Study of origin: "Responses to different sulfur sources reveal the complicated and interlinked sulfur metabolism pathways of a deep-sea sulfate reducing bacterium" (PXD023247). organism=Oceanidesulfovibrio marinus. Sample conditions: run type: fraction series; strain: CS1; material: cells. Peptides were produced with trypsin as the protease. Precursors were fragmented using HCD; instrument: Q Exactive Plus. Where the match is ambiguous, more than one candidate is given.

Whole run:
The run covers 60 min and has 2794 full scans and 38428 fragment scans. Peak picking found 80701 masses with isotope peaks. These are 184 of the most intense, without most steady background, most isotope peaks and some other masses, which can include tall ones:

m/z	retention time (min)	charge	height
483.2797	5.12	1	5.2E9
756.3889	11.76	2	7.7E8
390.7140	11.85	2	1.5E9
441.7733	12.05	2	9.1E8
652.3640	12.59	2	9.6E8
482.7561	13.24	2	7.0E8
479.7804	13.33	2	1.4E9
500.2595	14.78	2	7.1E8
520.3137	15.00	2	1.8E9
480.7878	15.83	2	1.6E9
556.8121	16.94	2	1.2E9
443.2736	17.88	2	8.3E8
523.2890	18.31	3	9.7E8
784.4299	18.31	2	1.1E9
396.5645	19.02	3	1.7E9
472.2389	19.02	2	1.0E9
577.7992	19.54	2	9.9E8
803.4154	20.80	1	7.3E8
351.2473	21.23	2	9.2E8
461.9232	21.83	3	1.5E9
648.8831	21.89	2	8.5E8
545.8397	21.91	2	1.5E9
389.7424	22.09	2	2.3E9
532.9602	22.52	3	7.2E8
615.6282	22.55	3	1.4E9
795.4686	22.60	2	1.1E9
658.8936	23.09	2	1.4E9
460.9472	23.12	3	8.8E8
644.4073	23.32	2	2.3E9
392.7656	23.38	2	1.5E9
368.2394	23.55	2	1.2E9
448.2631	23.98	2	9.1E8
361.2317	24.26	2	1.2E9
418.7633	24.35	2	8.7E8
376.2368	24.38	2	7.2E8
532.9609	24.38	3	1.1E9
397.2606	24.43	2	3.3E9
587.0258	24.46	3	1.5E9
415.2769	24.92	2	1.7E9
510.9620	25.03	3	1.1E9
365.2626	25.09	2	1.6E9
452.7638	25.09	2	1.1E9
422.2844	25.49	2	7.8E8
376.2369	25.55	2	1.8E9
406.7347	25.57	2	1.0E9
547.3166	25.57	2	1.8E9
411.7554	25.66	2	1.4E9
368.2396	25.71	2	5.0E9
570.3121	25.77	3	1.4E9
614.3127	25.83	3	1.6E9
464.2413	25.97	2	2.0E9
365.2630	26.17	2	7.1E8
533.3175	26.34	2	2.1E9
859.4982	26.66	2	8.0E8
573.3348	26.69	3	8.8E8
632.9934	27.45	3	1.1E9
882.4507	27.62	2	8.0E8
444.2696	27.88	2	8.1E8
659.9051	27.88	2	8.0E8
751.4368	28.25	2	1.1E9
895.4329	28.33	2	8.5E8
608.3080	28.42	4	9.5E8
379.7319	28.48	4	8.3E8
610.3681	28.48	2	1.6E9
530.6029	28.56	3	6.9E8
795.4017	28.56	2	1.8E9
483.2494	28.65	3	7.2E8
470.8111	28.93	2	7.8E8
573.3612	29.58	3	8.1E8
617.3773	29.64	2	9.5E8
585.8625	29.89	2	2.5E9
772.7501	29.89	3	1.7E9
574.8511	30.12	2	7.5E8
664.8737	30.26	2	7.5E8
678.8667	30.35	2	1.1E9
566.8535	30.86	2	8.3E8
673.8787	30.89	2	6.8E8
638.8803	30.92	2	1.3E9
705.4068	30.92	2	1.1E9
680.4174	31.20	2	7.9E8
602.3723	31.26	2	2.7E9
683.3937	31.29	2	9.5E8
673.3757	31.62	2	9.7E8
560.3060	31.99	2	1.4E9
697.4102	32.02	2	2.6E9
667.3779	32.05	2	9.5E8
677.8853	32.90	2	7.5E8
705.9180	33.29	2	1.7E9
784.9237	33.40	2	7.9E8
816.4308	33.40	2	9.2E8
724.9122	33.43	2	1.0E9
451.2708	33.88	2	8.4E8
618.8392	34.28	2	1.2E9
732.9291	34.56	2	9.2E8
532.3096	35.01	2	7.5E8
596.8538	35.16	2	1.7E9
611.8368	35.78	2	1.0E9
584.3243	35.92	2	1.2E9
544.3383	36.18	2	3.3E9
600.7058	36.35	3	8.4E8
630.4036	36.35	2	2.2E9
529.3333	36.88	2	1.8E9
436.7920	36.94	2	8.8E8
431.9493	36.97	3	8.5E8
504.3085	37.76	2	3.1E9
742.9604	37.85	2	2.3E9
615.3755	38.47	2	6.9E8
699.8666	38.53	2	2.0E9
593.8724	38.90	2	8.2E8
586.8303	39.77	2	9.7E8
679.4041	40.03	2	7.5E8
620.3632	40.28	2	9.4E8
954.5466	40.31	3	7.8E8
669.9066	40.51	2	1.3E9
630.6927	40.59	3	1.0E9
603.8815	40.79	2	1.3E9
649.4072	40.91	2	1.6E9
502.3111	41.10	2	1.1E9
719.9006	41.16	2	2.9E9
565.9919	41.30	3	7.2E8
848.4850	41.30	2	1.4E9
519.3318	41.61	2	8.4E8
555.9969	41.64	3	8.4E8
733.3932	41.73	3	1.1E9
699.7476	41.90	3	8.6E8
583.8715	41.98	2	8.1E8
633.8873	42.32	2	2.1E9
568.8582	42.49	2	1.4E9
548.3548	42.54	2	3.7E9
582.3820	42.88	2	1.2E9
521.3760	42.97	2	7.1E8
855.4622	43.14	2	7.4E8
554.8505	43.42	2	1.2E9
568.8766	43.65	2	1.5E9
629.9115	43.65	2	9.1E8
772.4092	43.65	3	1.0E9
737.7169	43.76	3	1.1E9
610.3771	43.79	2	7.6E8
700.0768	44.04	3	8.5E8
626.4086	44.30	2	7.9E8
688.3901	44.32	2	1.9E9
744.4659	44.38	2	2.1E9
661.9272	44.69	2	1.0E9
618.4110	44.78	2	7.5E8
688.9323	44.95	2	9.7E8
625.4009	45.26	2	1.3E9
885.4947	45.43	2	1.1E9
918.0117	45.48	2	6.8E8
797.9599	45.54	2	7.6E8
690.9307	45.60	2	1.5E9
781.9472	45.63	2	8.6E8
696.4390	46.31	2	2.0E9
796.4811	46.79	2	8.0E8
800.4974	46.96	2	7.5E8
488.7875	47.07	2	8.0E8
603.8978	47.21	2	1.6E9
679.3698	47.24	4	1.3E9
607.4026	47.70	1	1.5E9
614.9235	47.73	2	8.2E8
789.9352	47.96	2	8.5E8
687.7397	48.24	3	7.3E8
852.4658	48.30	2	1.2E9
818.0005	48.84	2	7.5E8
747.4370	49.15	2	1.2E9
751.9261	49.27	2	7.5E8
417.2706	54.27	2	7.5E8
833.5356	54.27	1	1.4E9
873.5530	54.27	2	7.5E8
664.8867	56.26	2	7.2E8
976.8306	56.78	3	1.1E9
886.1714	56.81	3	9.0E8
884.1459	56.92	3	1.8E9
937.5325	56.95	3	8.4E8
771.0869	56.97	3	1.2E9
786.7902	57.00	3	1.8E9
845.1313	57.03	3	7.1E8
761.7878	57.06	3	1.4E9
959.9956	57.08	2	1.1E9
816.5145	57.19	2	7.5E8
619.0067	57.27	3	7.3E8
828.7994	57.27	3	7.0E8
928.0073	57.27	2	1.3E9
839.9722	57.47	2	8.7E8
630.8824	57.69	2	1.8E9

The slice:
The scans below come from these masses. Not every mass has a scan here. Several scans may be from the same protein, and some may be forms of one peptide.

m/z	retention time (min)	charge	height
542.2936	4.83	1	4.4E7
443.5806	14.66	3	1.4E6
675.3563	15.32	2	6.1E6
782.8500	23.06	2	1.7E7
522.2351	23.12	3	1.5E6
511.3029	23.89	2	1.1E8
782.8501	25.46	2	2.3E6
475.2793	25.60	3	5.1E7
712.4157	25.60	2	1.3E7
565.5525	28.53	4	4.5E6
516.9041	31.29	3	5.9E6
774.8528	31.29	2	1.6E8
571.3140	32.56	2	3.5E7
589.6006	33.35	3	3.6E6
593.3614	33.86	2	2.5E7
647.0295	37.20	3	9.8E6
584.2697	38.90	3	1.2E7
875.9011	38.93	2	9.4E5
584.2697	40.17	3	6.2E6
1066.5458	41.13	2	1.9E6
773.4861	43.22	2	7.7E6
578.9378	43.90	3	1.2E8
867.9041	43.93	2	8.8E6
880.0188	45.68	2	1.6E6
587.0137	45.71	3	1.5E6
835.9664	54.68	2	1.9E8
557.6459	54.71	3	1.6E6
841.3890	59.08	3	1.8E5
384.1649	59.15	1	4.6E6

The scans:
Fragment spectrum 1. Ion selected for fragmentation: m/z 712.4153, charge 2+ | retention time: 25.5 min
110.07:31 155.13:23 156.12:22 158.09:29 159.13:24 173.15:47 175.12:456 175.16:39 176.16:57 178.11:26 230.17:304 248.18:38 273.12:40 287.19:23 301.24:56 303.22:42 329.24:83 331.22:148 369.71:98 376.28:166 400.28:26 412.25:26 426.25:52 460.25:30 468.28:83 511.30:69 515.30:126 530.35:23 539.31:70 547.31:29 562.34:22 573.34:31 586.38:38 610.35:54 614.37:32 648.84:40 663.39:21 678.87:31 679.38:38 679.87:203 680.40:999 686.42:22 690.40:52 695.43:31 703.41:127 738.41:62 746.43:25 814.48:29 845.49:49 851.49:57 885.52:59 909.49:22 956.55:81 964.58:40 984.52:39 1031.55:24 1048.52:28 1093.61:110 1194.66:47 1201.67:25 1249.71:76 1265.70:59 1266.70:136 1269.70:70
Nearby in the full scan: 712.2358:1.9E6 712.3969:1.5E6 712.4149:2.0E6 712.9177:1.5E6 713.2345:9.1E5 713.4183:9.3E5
Ranking:
#1 (+229.16)-THAAQILGIDR (prob. 99%)
Protein: Sigma-54-dependent Fis family transcriptional regulator (E8L03_15905, A0ABX6NIA7)
Annotated peaks: y1 (175.12), intact tag (230.17), b1 (331.22), precursor-H2O²⁺ (703.41), y10 (1093.61), b5²⁺ (369.71), b2 (468.28), y9 (956.55), b10 (1249.71), b3 (539.31), b8²⁺ (511.30), b5 (738.41), y8 (885.52), b6 (851.49), b4 (610.35), b6²⁺ (426.25), a1 (303.22), b7 (964.58), y2-NH3 (273.12), y5 (573.34), imm. H (110.07), y4 (460.25), y1-NH3 (158.09), y10²⁺ (547.31), y7 (814.48), int(QILG) (412.25), y6 (686.42)
Apparently also in the isolation window: (+229.16)-VADVM(+15.99)TADK(+229.16), 2+, precursor 712.40. Ions: y1 (376.28), b2 (400.28), b3 (515.30), y3 (562.34), b4 (614.37), y4 (663.39), y6 (909.49), b8 (1048.52)

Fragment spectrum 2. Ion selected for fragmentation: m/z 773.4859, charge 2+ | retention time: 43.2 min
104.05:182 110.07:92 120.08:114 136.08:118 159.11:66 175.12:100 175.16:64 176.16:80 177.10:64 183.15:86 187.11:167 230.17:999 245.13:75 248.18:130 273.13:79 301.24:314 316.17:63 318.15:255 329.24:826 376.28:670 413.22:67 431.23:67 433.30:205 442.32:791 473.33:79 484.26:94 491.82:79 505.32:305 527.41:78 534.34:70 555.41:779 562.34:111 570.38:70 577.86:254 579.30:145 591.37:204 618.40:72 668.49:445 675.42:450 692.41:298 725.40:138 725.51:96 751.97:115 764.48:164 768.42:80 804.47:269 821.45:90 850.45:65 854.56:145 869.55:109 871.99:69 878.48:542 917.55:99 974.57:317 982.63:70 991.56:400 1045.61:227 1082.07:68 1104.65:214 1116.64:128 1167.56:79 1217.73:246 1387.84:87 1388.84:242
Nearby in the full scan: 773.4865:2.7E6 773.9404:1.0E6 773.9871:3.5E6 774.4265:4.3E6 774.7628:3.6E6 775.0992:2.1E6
Ranking:
#1 (+229.16)-VLILGETGTGK(+229.16) (prob. 80%)
#2 (+229.16)-VLLLGETGTGK(+229.16) (prob. 20%)
The sequence fits with Ile and with Leu.
Protein: Sigma-54-dependent Fis family transcriptional regulator (E8L03_15905, A0ABX6NIA7)
Annotated peaks (top candidate): intact tag (230.17), b1 (329.24), b2 (442.32), b3 (555.41), y1 (376.28), y7 (878.48), b4 (668.49), y8 (991.56), a1 (301.24), y5 (692.41), y10 (1217.73), y9 (1104.65), y2 (433.30), y4 (591.37), precursor-H2O²⁺ (764.48), b6 (854.56), b5 (725.51), y6 (821.45), a3 (527.41), y3 (534.34), y7-NH3²⁺ (431.23)

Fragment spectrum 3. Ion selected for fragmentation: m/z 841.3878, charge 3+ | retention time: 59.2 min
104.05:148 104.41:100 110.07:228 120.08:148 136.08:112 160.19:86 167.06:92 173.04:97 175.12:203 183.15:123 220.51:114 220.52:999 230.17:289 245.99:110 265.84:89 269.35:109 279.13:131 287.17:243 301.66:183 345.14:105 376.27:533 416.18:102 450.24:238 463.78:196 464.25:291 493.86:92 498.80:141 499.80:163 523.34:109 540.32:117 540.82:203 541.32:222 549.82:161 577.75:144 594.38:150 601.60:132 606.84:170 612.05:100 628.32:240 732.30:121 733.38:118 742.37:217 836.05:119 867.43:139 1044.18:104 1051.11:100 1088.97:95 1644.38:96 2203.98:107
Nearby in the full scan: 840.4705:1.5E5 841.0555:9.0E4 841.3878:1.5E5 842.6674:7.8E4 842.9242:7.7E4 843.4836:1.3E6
Ranking: unknown

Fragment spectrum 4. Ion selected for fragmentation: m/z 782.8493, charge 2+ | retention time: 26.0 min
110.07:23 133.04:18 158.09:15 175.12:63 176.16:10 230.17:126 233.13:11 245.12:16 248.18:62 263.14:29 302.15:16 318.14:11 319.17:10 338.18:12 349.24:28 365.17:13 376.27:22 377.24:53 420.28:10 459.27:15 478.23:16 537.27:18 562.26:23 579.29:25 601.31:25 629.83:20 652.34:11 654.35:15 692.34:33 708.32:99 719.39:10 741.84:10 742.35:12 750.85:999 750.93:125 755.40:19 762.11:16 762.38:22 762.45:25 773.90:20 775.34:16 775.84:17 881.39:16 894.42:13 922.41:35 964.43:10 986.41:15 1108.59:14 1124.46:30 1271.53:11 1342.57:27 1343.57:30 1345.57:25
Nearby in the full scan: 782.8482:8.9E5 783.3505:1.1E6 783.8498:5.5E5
Ranking:
#1 (+229.16)-FC(+57.02)M(+15.99)AAC(+57.02)PYGSR (prob. 90%)
Protein: 4Fe-4S dicluster domain-containing protein (E8L03_20395, A0ABX6NLN1)
Annotated peaks: precursor-CH4SO²⁺ (750.85), intact tag (230.17), y1 (175.12), b1 (377.24), b6-CH4SO (922.41), y10-CH4SO (1124.46), a1 (349.24), y5 (579.29), y5-NH3 (562.26), b5-CH4SO (762.38), b2 (537.27), imm. C(cam) (133.04), y8 (881.39), y3-NH3 (302.15), y2-NH3 (245.12), y1-NH3 (158.09), b6 (986.41), y9-CH4SO (964.43), y3 (319.17)

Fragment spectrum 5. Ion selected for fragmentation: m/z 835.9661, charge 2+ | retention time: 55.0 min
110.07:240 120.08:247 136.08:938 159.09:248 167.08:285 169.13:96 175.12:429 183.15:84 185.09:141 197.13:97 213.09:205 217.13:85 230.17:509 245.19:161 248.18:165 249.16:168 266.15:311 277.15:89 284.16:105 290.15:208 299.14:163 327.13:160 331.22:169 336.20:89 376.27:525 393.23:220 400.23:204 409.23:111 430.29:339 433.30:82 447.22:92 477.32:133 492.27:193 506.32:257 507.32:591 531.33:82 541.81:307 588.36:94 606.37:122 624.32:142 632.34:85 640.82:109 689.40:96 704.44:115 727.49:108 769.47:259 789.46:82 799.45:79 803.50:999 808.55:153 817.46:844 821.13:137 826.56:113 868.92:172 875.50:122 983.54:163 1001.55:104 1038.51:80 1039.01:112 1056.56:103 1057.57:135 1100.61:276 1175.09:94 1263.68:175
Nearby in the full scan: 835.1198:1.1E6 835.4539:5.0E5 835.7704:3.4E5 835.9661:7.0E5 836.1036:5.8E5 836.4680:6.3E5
Ranking:
#1 (+229.16)-TSLGTQPSVYYII (prob. 98%)
Protein: 4Fe-4S dicluster domain-containing protein (E8L03_20395, A0ABX6NLN1)
Annotated peaks: imm. Y (136.08), b6 (817.46), intact tag (230.17), int(PSV-H2O) (266.15), b9 (1100.61), b10 (1263.68), b1 (331.22), b8-H2O (983.54), y2 (245.19), int(PSV) (284.16), b8 (1001.55), b5 (689.40), b4 (588.36), int(PSVY) (447.22), b3 (531.33), a6 (789.46), b6-H2O (799.45)

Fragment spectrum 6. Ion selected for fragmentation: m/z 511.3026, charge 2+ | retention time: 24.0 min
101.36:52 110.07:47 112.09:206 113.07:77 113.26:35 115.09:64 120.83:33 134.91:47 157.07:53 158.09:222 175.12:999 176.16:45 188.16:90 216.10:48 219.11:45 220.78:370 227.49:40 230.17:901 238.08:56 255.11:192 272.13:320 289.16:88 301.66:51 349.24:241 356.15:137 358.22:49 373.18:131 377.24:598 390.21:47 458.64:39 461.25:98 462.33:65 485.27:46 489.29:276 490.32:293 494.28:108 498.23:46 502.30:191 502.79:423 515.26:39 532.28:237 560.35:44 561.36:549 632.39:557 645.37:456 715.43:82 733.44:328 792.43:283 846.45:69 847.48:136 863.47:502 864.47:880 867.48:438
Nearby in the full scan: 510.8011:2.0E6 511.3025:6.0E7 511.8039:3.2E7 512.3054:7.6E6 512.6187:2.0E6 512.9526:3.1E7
Ranking:
#1 (+229.16)-FIAATNR (prob. 99%)
Protein: Sigma-54-dependent Fis family transcriptional regulator (E8L03_15905, A0ABX6NIA7)
Annotated peaks: y1 (175.12), intact tag (230.17), b1 (377.24), b4 (632.39), b3 (561.36), y6 (645.37), precursor-NH3²⁺ (502.79), b5 (733.44), y2-NH3 (272.13), b2 (490.32), a1 (349.24), y5 (532.28), y1-NH3 (158.09), imm. R-NH3 (112.09), precursor-H2O²⁺ (502.30), y3-NH3 (373.18), y4 (461.25), y2 (289.16), b5-H2O (715.43), a2 (462.33), int(TN) (216.10), y3 (390.21), y5-NH3 (515.26)

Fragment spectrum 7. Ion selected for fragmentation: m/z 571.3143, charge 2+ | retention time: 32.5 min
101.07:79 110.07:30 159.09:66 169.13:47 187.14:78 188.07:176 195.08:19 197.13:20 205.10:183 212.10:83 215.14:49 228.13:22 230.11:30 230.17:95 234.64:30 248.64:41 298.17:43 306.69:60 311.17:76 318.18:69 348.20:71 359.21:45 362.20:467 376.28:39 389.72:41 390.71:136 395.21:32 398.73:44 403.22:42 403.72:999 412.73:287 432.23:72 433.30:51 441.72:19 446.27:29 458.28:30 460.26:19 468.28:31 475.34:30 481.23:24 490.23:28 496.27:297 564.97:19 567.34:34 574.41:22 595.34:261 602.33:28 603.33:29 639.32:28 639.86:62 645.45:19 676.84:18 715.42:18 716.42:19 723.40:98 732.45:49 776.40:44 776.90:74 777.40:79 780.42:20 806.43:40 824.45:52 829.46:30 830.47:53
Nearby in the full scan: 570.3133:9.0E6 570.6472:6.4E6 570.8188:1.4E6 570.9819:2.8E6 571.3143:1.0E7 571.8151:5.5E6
Ranking:
#1 (+229.16)-EHVQTLW (prob. 98%)
Protein: Molybdopterin-dependent oxidoreductase (DQK91_09125, A0A6P1ZGC5)
Annotated peaks: b5-H2O²⁺ (403.72), b4²⁺ (362.20), b2 (496.27), b5²⁺ (412.73), b3 (595.34), y1 (205.10), b4 (723.40), intact tag (230.17), int(QT-H2O) (212.10), imm. Q (101.07), int(TL-CO) (187.14), y2 (318.18), imm. W (159.09), b5 (824.45), int(TL) (215.14), b1 (359.21), b5-H2O (806.43), a3 (567.34), a2 (468.28), imm. H (110.07), int(QT) (230.11), int(VQ) (228.13), int(TL-H2O) (197.13), b6-H2O²⁺ (460.26)

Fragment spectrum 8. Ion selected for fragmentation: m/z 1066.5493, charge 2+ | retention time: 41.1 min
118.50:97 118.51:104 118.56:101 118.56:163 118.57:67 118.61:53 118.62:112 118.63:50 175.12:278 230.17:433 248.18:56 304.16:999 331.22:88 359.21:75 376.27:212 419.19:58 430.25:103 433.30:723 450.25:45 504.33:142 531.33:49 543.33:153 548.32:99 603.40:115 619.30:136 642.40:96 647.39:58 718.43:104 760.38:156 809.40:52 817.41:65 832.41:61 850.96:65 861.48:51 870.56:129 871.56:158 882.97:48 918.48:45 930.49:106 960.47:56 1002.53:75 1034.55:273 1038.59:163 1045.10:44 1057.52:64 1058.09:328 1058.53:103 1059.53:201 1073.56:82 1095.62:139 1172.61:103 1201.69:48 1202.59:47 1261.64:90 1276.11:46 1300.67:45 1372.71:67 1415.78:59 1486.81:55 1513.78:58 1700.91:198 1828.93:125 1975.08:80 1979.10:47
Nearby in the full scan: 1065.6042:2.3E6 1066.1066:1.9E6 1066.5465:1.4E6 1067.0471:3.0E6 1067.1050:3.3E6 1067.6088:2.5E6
Ranking: unassigned

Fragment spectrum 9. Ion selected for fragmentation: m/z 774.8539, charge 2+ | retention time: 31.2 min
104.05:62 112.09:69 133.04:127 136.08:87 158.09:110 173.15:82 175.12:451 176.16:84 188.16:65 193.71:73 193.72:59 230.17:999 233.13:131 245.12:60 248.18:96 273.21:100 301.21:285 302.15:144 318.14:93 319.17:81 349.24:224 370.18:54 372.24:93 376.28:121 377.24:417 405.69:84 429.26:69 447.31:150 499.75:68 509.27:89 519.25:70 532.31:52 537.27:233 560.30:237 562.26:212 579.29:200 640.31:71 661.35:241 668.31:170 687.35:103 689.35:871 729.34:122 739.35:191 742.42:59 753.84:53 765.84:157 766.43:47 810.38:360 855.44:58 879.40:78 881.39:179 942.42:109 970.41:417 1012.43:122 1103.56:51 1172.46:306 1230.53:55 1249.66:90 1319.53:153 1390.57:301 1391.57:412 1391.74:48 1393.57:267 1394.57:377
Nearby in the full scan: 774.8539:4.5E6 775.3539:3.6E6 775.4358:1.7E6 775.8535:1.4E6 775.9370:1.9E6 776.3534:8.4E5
Compared with scan 4, this peptide measures about 15.99 Da lighter. Recurring here: scan 4's b1, b2, y1, y3, y5 and y8. Shifted by that mass: that scan's b6 to 970.41.
Ranking:
#1 (+229.16)-FC(+57.02)MAAC(+57.02)PYGSR (prob. 99%)
Protein: 4Fe-4S dicluster domain-containing protein (E8L03_20395, A0ABX6NLN1)
Annotated peaks: intact tag (230.17), y1 (175.12), b6 (970.41), b1 (377.24), b5 (810.38), y10 (1172.46), b2 (537.27), a1 (349.24), y5-NH3 (562.26), y5 (579.29), b4 (739.35), y8 (881.39), b3 (668.31), precursor-H2O²⁺ (765.84), y3-NH3 (302.15), imm. C(cam) (133.04), y9 (1012.43), y1-NH3 (158.09), a6 (942.42), int(PYG) (318.14), a2 (509.27), imm. Y (136.08), y3 (319.17), a3 (640.31), b2-H2O (519.25), imm. R-NH3 (112.09), imm. M (104.05), y2-NH3 (245.12), b8 (1230.53)

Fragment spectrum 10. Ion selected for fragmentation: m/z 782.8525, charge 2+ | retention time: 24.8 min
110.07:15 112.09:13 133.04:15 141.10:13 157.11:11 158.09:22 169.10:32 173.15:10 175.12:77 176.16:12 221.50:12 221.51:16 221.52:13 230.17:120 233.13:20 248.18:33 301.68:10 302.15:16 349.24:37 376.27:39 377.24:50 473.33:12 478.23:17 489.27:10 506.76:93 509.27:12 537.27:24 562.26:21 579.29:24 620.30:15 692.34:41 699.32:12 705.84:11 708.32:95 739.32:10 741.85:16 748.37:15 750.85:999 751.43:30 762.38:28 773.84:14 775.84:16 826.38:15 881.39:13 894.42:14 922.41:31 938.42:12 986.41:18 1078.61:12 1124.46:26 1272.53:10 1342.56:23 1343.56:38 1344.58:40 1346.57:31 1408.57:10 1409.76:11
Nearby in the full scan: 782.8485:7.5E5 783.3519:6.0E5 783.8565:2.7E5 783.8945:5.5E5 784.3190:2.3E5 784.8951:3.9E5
The same precursor as scan 4. Shared peaks include scan 4's b1, b2, b6, y1, y5 and y8.
Ranking:
#1 (+229.16)-FC(+57.02)M(+15.99)AAC(+57.02)PYGSR (prob. 90%)
Protein: 4Fe-4S dicluster domain-containing protein (E8L03_20395, A0ABX6NLN1)
Annotated peaks: precursor-CH4SO²⁺ (750.85), intact tag (230.17), y1 (175.12), b1 (377.24), a1 (349.24), b6-CH4SO (922.41), b5-CH4SO (762.38), y10-CH4SO (1124.46), b2 (537.27), y5 (579.29), y1-NH3 (158.09), y5-NH3 (562.26), b6 (986.41), y3-NH3 (302.15), b5 (826.38), imm. C(cam) (133.04), precursor-H2O²⁺ (773.84), imm. R-NH3 (112.09), y8 (881.39), a2 (509.27), y1-H2O (157.11), y6 (739.32)

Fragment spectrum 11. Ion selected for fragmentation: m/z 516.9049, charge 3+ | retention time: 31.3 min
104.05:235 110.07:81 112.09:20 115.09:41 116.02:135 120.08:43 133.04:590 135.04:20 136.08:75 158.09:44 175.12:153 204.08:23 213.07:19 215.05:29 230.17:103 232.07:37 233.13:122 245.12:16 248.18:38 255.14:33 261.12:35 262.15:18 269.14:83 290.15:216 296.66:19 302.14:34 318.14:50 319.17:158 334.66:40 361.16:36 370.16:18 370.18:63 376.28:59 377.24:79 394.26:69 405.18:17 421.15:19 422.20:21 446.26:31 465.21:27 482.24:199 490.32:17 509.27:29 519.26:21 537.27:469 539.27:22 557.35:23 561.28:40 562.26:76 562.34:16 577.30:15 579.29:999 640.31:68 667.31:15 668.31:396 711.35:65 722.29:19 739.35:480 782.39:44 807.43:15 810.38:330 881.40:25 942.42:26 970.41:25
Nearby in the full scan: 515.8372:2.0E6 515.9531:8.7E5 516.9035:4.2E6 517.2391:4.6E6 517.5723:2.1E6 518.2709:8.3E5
The same neutral mass as scan 9, in a different charge state and at about the same time. Recurring here: that scan's b3, b4, b5, b6, y1, y3, y5 and y8.
Ranking:
#1 (+229.16)-FC(+57.02)MAAC(+57.02)PYGSR (prob. 99%)
Protein: 4Fe-4S dicluster domain-containing protein (E8L03_20395, A0ABX6NLN1)
Annotated peaks: y5 (579.29), imm. C(cam) (133.04), b4 (739.35), b2 (537.27), b3 (668.31), b5 (810.38), imm. M (104.05), y5²⁺ (290.15), y4 (482.24), y3 (319.17), y1 (175.12), int(PY-CO) (233.13), intact tag (230.17), b1 (377.24), y5-NH3 (562.26), imm. Y (136.08), a3 (640.31), a4 (711.35), int(PYG) (318.14), a5 (782.39), y1-NH3 (158.09), imm. F (120.08), y5-H2O (561.28), int(AC(+57.02)) (232.07), y6-H2O²⁺ (361.16), int(PY) (261.12), y3-NH3 (302.14), a2 (509.27), y4-NH3 (465.21), a6 (942.42), y8 (881.40), b6 (970.41), int(AC(+57.02)-CO) (204.08), b2-H2O (519.26), imm. R-NH3 (112.09), int(C(+57.02)PY) (421.15), y6-NH3 (722.29), y6²⁺ (370.16), y2 (262.15), int(PYGS) (405.18), y2-NH3 (245.12)

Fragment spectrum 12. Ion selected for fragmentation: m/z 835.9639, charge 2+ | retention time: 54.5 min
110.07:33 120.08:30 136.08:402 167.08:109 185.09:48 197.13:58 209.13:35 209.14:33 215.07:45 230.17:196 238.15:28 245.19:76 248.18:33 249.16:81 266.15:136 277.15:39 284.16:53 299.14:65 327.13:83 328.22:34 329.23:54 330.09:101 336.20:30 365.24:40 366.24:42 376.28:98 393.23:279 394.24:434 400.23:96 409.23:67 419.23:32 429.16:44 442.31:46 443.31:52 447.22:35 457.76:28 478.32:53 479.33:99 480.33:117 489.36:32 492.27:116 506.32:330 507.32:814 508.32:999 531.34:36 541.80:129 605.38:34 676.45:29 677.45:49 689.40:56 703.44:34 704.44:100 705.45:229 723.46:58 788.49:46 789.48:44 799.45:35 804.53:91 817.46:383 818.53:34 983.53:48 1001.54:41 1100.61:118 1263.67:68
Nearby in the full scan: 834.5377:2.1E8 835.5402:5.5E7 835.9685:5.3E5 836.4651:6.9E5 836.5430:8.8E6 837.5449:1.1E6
Same precursor as scan 5. The peaks in common include scan 5's b3, b5, b6, b8, b9, b10 and y2.
Ranking:
#1 (+229.16)-TSLGTQPSVYYII (prob. 90%)
Protein: 4Fe-4S dicluster domain-containing protein (E8L03_20395, A0ABX6NLN1)
Annotated peaks: imm. Y (136.08), b6 (817.46), intact tag (230.17), b9 (1100.61), y2 (245.19), b10 (1263.67), b5 (689.40), b8-H2O (983.53), b8 (1001.54), b3 (531.34), b6-H2O (799.45)

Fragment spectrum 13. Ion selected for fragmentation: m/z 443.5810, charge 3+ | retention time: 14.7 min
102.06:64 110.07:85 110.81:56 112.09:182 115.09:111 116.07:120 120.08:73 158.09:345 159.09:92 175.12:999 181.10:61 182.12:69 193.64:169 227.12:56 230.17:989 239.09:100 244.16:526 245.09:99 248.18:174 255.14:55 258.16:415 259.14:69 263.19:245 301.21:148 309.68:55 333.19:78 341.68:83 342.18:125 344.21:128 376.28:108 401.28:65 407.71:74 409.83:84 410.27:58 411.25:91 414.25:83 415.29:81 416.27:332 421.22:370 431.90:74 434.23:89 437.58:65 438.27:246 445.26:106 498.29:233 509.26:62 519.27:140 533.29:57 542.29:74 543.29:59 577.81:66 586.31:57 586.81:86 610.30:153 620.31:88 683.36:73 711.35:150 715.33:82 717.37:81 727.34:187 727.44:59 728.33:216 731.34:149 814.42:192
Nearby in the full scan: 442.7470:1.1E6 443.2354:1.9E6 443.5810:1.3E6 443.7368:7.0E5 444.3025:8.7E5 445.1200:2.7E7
Ranking:
#1 (+229.16)-REPPTWSAR (prob. 99%)
Protein: DUF4911 domain-containing protein (E8L03_18265, A0ABX6NJ97)
Annotated peaks: y1 (175.12), intact tag (230.17), b2²⁺ (258.16), y1-NH3 (158.09), b2-NH3 (498.29), y7 (814.42), imm. R-NH3 (112.09), b1²⁺ (193.64), y4 (519.27), imm. W (159.09), y5 (620.31), y6 (717.37), y3 (333.19), y7²⁺ (407.71), b7²⁺ (542.29), b8²⁺ (577.81), precursor-H2O³⁺ (437.58), imm. E (102.06), b7-H2O²⁺ (533.29)

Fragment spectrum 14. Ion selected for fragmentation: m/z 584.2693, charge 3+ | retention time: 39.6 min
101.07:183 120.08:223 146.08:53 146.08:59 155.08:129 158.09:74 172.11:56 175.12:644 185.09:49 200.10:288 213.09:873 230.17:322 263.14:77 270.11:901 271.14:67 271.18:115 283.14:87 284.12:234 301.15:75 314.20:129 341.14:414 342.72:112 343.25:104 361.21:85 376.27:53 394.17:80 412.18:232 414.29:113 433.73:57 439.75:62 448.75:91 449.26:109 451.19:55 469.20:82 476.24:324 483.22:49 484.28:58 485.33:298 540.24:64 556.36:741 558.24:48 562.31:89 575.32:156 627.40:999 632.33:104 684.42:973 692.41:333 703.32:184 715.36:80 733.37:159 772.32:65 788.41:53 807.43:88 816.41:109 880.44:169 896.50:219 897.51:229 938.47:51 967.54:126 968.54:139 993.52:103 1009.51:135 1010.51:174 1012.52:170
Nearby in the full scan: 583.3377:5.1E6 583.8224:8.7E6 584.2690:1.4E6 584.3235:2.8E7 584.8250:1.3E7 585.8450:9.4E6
Ranking:
#1 (+229.16)-DWDGIVM(+15.99)MDMHR (prob. 55%)
#2 (+229.16)-DWDGIVMM(+15.99)DMHR (prob. 35%)
The fragments leave the site open.
Protein: 4Fe-4S dicluster domain-containing protein (E8L03_20395, A0ABX6NLN1)
Annotated peaks (top candidate): y1 (175.12), intact tag (230.17), b4 (703.32), b5 (816.41), y1-NH3 (158.09), y6-CH4SO (772.32), y4-H2O (540.24), a5 (788.41), y4 (558.24)
Apparently also in the isolation window: (+229.16)-MDGVTFLR, 2+, precursor 584.32. Ions: b2 (476.24), b4 (632.33), y6 (692.41), b5 (733.37), y7 (807.43), b6 (880.44), b7 (993.52)

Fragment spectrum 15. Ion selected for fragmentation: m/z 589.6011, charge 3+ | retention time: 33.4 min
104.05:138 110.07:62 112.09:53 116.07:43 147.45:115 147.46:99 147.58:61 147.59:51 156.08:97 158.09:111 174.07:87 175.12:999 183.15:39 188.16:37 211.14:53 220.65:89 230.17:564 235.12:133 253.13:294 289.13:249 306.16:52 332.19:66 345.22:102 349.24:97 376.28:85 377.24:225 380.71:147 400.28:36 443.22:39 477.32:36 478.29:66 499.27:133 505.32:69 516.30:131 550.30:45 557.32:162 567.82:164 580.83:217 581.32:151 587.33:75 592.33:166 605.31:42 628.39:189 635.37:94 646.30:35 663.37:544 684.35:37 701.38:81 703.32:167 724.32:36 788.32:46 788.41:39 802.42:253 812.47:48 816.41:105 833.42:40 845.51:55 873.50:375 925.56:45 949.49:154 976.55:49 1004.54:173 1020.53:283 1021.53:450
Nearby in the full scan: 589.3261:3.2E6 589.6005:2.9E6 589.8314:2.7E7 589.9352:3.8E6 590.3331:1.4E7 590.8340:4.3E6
Ranking:
#1 (+229.16)-DWDGIVM(+15.99)M(+15.99)DMHR (prob. 85%)
Protein: 4Fe-4S dicluster domain-containing protein (E8L03_20395, A0ABX6NLN1)
Annotated peaks: y1 (175.12), intact tag (230.17), b4 (703.32), imm. M (104.05), y1-NH3 (158.09), b5 (816.41), imm. H (110.07), imm. R-NH3 (112.09), y6-CH4SO (788.32), a5 (788.41), y3 (443.22), b3 (646.30)

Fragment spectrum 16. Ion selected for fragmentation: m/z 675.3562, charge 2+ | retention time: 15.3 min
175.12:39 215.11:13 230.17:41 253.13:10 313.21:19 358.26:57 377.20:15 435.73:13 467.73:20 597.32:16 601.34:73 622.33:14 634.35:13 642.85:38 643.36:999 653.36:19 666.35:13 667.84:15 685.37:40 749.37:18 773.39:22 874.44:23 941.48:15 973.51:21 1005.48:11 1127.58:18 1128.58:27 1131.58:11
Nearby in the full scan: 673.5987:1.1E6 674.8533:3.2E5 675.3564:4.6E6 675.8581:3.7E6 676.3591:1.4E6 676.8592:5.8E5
Ranking:
#1 (+229.16)-M(+15.99)VTGDNAAIGR (prob. 99%)
Protein: Plasma-membrane proton-efflux P-type ATPase (E8L03_08600, A0ABX6NEG7)
Annotated peaks: precursor-CH4SO²⁺ (643.36), y6 (601.34), intact tag (230.17), b5-CH4SO (685.37), y1 (175.12), y9 (874.44), y8 (773.39), y10 (973.51), b5 (749.37), b8-CH4SO (941.48), b1 (377.20), y2-NH3 (215.11), precursor-H2O²⁺ (666.35), b8 (1005.48)

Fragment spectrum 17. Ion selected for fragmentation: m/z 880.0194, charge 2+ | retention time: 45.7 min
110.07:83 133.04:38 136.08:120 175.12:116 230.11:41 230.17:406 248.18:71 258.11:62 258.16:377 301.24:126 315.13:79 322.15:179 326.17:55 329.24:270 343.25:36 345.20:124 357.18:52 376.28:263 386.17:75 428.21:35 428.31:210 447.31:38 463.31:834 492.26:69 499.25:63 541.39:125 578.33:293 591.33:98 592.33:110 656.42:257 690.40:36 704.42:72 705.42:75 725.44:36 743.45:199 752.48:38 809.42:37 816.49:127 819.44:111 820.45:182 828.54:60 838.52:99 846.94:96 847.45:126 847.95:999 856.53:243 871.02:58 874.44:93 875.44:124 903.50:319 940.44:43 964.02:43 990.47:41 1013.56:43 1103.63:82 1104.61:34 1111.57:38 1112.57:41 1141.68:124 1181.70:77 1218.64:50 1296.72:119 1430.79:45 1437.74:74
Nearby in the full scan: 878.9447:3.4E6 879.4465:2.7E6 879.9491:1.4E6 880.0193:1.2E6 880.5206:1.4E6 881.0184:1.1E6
Ranking:
#1 (+229.16)-VVIDSIPLDN(+0.98)SK(+229.16) (prob. 99%)
Protein: Peptide ABC transporter ATP-binding protein (DQK91_17570, A0A6P1ZFU4)
Annotated peaks: y2 (463.31), intact tag (230.17), y6 (903.50), y3 (578.33), b1 (329.24), y1 (376.28), b4 (656.42), b6 (856.53), b2 (428.31), b5 (743.45), a1 (301.24), b3 (541.39), b10 (1296.72), b6-H2O (838.52), b9 (1181.70), a6 (828.54), precursor-H2O²⁺ (871.02), int(PLD) (326.17), y9 (1218.64), y11 (1430.79), b5-H2O (725.44)

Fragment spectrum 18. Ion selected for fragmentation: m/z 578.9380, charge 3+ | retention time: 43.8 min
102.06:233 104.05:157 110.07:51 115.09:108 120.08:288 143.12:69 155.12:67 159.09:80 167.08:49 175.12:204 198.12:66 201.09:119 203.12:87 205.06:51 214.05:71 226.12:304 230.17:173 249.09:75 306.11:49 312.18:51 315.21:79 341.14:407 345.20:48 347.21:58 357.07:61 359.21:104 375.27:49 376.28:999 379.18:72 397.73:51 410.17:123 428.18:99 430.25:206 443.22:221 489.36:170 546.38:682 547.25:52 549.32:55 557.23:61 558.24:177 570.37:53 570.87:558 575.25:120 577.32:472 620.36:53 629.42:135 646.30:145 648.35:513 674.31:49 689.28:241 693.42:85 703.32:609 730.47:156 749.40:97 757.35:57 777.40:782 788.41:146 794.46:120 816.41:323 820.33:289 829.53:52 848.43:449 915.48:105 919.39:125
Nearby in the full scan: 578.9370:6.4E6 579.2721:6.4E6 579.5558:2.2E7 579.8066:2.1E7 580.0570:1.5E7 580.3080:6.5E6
Compared with scan 15, the neutral mass is about 31.99 Da lighter. The peaks in common include that scan's b3, b4, b5, y1 and y3.
Ranking:
#1 (+229.16)-DWDGIVMMDMHR (prob. 99%)
Protein: 4Fe-4S dicluster domain-containing protein (E8L03_20395, A0ABX6NLN1)
Annotated peaks: b4 (703.32), b5 (816.41), y6 (820.33), y5 (689.28), y3 (443.22), y1 (175.12), y4 (558.24), intact tag (230.17), imm. M (104.05), a5 (788.41), b3 (646.30), y7 (919.39), b6 (915.48), imm. W (159.09), imm. H (110.07), y2 (312.18), b1 (345.20)
Apparently also in the isolation window: (+229.16)-EAFAEAPQDSFVTM(+15.99)GIK(+229.16), 4+, precursor 579.56. Ions: y1 (376.28), b2 (430.25), y2 (489.36), y3 (546.38), b3 (577.32), b4 (648.35), y4 (693.42), b5 (777.40), y5 (794.46), b6 (848.43)

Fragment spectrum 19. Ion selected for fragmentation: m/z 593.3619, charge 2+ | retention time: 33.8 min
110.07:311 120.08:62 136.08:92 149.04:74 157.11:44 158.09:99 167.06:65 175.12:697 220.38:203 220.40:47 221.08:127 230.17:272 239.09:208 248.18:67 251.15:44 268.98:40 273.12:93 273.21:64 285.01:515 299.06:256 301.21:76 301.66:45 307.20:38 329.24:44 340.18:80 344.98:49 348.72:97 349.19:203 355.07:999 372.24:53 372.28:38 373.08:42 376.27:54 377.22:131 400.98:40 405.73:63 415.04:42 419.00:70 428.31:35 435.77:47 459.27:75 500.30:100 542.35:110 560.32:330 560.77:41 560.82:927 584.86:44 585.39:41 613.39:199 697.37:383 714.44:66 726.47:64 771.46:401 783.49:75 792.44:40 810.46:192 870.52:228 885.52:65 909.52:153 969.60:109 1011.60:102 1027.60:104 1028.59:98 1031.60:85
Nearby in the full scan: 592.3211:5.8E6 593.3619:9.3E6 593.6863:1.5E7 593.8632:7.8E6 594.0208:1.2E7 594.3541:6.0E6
Compared with scan 1, this peptide measures about 238.11 Da lighter. The peaks in common include that scan's y1 and y8. Moved by the same mass: scan 1's b3 to 301.21 (b1 here), b4 to 372.24 (b2 here), b5 to 500.30 (b3 here), b6 to 613.39 (b4 here), b7 to 726.47 (b5 here).
Ranking:
#1 (+229.16)-AAQILGIDR (prob. 99%)
Protein: Sigma-54-dependent Fis family transcriptional regulator (E8L03_15905, A0ABX6NIA7)
Annotated peaks: y1 (175.12), intact tag (230.17), b4 (613.39), b8 (1011.60), b3 (500.30), y1-NH3 (158.09), y2-NH3 (273.12), b1 (301.21), b6 (783.49), y8 (885.52), b5 (726.47), a1 (273.21), b2 (372.24), y1-H2O (157.11), a4 (585.39)

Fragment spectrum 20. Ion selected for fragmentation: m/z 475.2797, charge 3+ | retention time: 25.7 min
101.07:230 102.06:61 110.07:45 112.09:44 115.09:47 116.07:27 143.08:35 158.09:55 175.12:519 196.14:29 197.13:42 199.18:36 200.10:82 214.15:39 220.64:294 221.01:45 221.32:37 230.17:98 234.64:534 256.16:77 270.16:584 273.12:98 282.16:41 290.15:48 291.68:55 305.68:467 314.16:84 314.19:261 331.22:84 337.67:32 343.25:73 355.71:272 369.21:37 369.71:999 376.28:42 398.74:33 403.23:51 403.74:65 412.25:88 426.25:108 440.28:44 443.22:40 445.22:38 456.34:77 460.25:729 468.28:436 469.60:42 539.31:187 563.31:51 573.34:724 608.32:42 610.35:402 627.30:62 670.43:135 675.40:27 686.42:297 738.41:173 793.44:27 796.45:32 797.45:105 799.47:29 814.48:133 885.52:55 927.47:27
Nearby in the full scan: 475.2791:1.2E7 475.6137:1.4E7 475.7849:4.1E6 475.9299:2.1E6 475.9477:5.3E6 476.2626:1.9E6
Same neutral mass as scan 1, at another charge and at about the same time. Recurring here: that scan's b5²⁺, b6²⁺, y1, y4, y5, y6, y7 and y8.
Ranking:
#1 (+229.16)-THAAQILGIDR (prob. 99%)
Protein: Sigma-54-dependent Fis family transcriptional regulator (E8L03_15905, A0ABX6NIA7)
Annotated peaks: b5²⁺ (369.71), y4 (460.25), y5 (573.34), b3²⁺ (270.16), b2²⁺ (234.64), y1 (175.12), b4²⁺ (305.68), b2 (468.28), b4 (610.35), y6 (686.42), imm. Q (101.07), b3 (539.31), b5 (738.41), y7 (814.48), b6²⁺ (426.25), y7-NH3 (797.45), intact tag (230.17), y2-NH3 (273.12), int(QILG) (412.25), b1 (331.22), int(AQ) (200.10), y8 (885.52), y1-NH3 (158.09), y3 (403.23), y2 (290.15), int(AA-CO) (115.09), imm. H (110.07), imm. R-NH3 (112.09), a2 (440.28), precursor-NH3³⁺ (469.60), y4-NH3 (443.22), int(AA) (143.08), y7-H2O²⁺ (398.74)

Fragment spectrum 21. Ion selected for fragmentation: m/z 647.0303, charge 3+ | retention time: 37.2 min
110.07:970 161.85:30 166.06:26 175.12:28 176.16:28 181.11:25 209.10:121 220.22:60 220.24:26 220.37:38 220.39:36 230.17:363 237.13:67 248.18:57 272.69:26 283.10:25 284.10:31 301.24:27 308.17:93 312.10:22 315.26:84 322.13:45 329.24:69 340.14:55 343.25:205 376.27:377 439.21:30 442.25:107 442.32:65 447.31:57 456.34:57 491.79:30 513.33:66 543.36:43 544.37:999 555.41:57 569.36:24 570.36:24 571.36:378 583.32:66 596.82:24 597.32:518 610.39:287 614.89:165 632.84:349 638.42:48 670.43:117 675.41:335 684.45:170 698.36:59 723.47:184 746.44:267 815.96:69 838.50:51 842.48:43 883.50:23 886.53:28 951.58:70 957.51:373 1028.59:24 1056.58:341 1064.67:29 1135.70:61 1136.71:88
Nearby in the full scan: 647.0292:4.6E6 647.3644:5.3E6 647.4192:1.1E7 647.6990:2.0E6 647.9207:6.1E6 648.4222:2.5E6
Ranking:
#1 (+229.16)-VLLDGDDVHAMPAK(+229.16) (prob. 99%)
Protein: ABC transporter ATP-binding protein (E8L03_07740, A0ABX6NKS0)
Annotated peaks: y3 (544.37), imm. H (110.07), b9²⁺ (597.32), y1 (376.27), b7 (957.51), intact tag (230.17), b10²⁺ (632.84), b8 (1056.58), y4 (675.41), y5 (746.44), int(HA) (209.10), b4 (670.43), y6²⁺ (442.25), int(VHA) (308.17), b1 (329.24), int(VH) (237.13), b2 (442.32), b11²⁺ (698.36), y2 (447.31), b3 (555.41), int(HAM) (340.14), b6 (842.48), y7²⁺ (491.79), int(VHAM) (439.21), a1 (301.24), y3²⁺ (272.69), int(HA-CO) (181.11), a8 (1028.59), y6 (883.50)
Apparently also in the isolation window: (+229.16)-ILDLPHK(+229.16), 2+, precursor 647.42. Ions: b2 (456.34), y2 (513.33), b3 (571.36), y3 (610.39), b4 (684.45), y4 (723.47), y5 (838.50), y6 (951.58)

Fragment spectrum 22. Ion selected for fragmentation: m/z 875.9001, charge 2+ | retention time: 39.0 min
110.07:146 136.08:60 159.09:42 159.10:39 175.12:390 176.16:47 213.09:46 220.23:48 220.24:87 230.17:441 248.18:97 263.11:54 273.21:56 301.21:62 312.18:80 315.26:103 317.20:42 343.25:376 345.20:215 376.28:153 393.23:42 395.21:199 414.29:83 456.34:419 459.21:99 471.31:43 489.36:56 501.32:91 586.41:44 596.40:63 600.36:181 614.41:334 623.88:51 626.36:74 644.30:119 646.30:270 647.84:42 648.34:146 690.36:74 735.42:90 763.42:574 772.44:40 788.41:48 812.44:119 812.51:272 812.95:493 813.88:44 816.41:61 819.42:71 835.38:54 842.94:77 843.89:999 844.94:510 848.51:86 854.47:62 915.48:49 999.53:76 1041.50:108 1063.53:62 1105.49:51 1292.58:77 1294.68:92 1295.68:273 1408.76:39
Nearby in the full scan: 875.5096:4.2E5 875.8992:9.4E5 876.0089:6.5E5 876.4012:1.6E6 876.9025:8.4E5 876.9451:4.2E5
Compared with scan 15, this peptide measures about 16.00 Da lighter. Shared peaks include scan 15's b3, b5 and y1.
Ranking:
#1 (+229.16)-DWDGIVMMDM(+15.99)HR (prob. 98%)
Protein: 4Fe-4S dicluster domain-containing protein (E8L03_20395, A0ABX6NLN1)
Annotated peaks: intact tag (230.17), y1 (175.12), b3 (646.30), b1 (345.20), y3-CH4SO (395.21), imm. H (110.07), y9-CH4SO (1041.50), y3 (459.21), y2 (312.18), b9 (1292.58), b5 (816.41), y9 (1105.49), b6 (915.48), a5 (788.41), imm. W (159.09), a1 (317.20)

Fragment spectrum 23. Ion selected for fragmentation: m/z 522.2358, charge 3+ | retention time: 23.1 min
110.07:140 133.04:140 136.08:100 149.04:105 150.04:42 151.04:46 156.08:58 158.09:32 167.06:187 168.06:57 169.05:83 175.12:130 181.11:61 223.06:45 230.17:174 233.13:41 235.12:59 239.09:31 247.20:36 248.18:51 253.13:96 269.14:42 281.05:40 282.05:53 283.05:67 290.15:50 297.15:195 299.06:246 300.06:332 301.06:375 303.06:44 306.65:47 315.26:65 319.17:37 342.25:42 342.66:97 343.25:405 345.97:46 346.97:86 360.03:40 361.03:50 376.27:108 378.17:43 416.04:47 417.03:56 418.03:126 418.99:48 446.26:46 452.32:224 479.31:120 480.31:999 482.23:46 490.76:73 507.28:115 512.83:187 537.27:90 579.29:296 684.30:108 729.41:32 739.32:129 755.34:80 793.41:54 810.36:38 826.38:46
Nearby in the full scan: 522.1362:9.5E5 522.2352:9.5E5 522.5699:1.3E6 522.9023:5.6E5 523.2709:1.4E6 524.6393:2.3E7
Same neutral mass as scan 4, in a different charge state, but 3 min earlier. The peaks in common include scan 4's b2, y1, y3 and y5.
Ranking:
#1 (+229.16)-FC(+57.02)M(+15.99)AAC(+57.02)PYGSR (prob. 99%)
Protein: 4Fe-4S dicluster domain-containing protein (E8L03_20395, A0ABX6NLN1)
Annotated peaks: y5 (579.29), intact tag (230.17), imm. C(cam) (133.04), y1 (175.12), y6 (739.32), b3 (684.30), imm. Y (136.08), b2 (537.27), b4 (755.34), y5²⁺ (290.15), b5 (826.38), y4 (482.23), y7 (810.36), y3 (319.17), y1-NH3 (158.09)

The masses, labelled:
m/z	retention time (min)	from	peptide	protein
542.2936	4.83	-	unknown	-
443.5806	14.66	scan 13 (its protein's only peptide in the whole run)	(+229.16)-REPPTWSAR	DUF4911 domain-containing protein (A0ABX6NJ97) (rests on one peptide)
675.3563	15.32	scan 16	(+229.16)-M(+15.99)VTGDNAAIGR	Plasma-membrane proton-efflux P-type ATPase (A0ABX6NEG7)
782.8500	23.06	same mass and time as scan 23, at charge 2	(+229.16)-FC(+57.02)M(+15.99)AAC(+57.02)PYGSR	4Fe-4S dicluster domain-containing protein (A0ABX6NLN1)
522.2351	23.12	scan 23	(+229.16)-FC(+57.02)M(+15.99)AAC(+57.02)PYGSR	4Fe-4S dicluster domain-containing protein (A0ABX6NLN1)
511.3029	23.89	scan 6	(+229.16)-FIAATNR	Sigma-54-dependent Fis family transcriptional regulator (A0ABX6NIA7)
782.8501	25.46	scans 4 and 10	(+229.16)-FC(+57.02)M(+15.99)AAC(+57.02)PYGSR	4Fe-4S dicluster domain-containing protein (A0ABX6NLN1)
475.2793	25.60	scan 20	(+229.16)-THAAQILGIDR	Sigma-54-dependent Fis family transcriptional regulator (A0ABX6NIA7)
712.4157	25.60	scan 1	(+229.16)-THAAQILGIDR	Sigma-54-dependent Fis family transcriptional regulator (A0ABX6NIA7)
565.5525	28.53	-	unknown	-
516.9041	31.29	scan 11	(+229.16)-FC(+57.02)MAAC(+57.02)PYGSR	4Fe-4S dicluster domain-containing protein (A0ABX6NLN1)
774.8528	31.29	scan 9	(+229.16)-FC(+57.02)MAAC(+57.02)PYGSR	4Fe-4S dicluster domain-containing protein (A0ABX6NLN1)
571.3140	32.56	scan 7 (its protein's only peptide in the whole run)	(+229.16)-EHVQTLW	Molybdopterin-dependent oxidoreductase (A0A6P1ZGC5) (rests on one peptide)
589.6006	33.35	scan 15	(+229.16)-DWDGIVM(+15.99)M(+15.99)DMHR	4Fe-4S dicluster domain-containing protein (A0ABX6NLN1)
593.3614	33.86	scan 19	(+229.16)-AAQILGIDR	Sigma-54-dependent Fis family transcriptional regulator (A0ABX6NIA7)
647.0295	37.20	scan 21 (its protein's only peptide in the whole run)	(+229.16)-VLLDGDDVHAMPAK(+229.16)	ABC transporter ATP-binding protein (A0ABX6NKS0) (rests on one peptide)
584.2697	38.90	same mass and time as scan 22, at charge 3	(+229.16)-DWDGIVMMDM(+15.99)HR	4Fe-4S dicluster domain-containing protein (A0ABX6NLN1)
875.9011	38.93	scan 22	(+229.16)-DWDGIVMMDM(+15.99)HR	4Fe-4S dicluster domain-containing protein (A0ABX6NLN1)
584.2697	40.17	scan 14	(+229.16)-DWDGIVM(+15.99)MDMHR (site uncertain)	4Fe-4S dicluster domain-containing protein (A0ABX6NLN1)
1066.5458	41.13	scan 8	unknown	-
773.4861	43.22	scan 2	(+229.16)-VLILGETGTGK(+229.16) (I or L uncertain)	Sigma-54-dependent Fis family transcriptional regulator (A0ABX6NIA7)
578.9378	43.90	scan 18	(+229.16)-DWDGIVMMDMHR	4Fe-4S dicluster domain-containing protein (A0ABX6NLN1)
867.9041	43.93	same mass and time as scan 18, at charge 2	(+229.16)-DWDGIVMMDMHR	4Fe-4S dicluster domain-containing protein (A0ABX6NLN1)
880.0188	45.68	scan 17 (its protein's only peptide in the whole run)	(+229.16)-VVIDSIPLDN(+0.98)SK(+229.16)	Peptide ABC transporter ATP-binding protein (A0A6P1ZFU4) (rests on one peptide)
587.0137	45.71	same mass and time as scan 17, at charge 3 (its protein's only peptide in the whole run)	(+229.16)-VVIDSIPLDN(+0.98)SK(+229.16)	Peptide ABC transporter ATP-binding protein (A0A6P1ZFU4) (rests on one peptide)
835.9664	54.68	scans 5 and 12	(+229.16)-TSLGTQPSVYYII	4Fe-4S dicluster domain-containing protein (A0ABX6NLN1)
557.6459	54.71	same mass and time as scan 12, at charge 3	(+229.16)-TSLGTQPSVYYII	4Fe-4S dicluster domain-containing protein (A0ABX6NLN1)
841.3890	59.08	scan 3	unknown	-
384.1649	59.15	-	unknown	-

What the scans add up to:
- Scans 1, 2, 6, 19 and 20: 4 peptides of Sigma-54-dependent Fis family transcriptional regulator (E8L03_15905, A0ABX6NIA7). These scans cover residues 168-178, 280-286 and 429-439 of its 453 residues.
- Scans 4, 5, 9, 10, 11, 12, 14, 15, 18, 22 and 23: 3 peptides of 4Fe-4S dicluster domain-containing protein (E8L03_20395, A0ABX6NLN1). These scans cover residues 149-160, 166-176 and 254-266 of its 266 residues.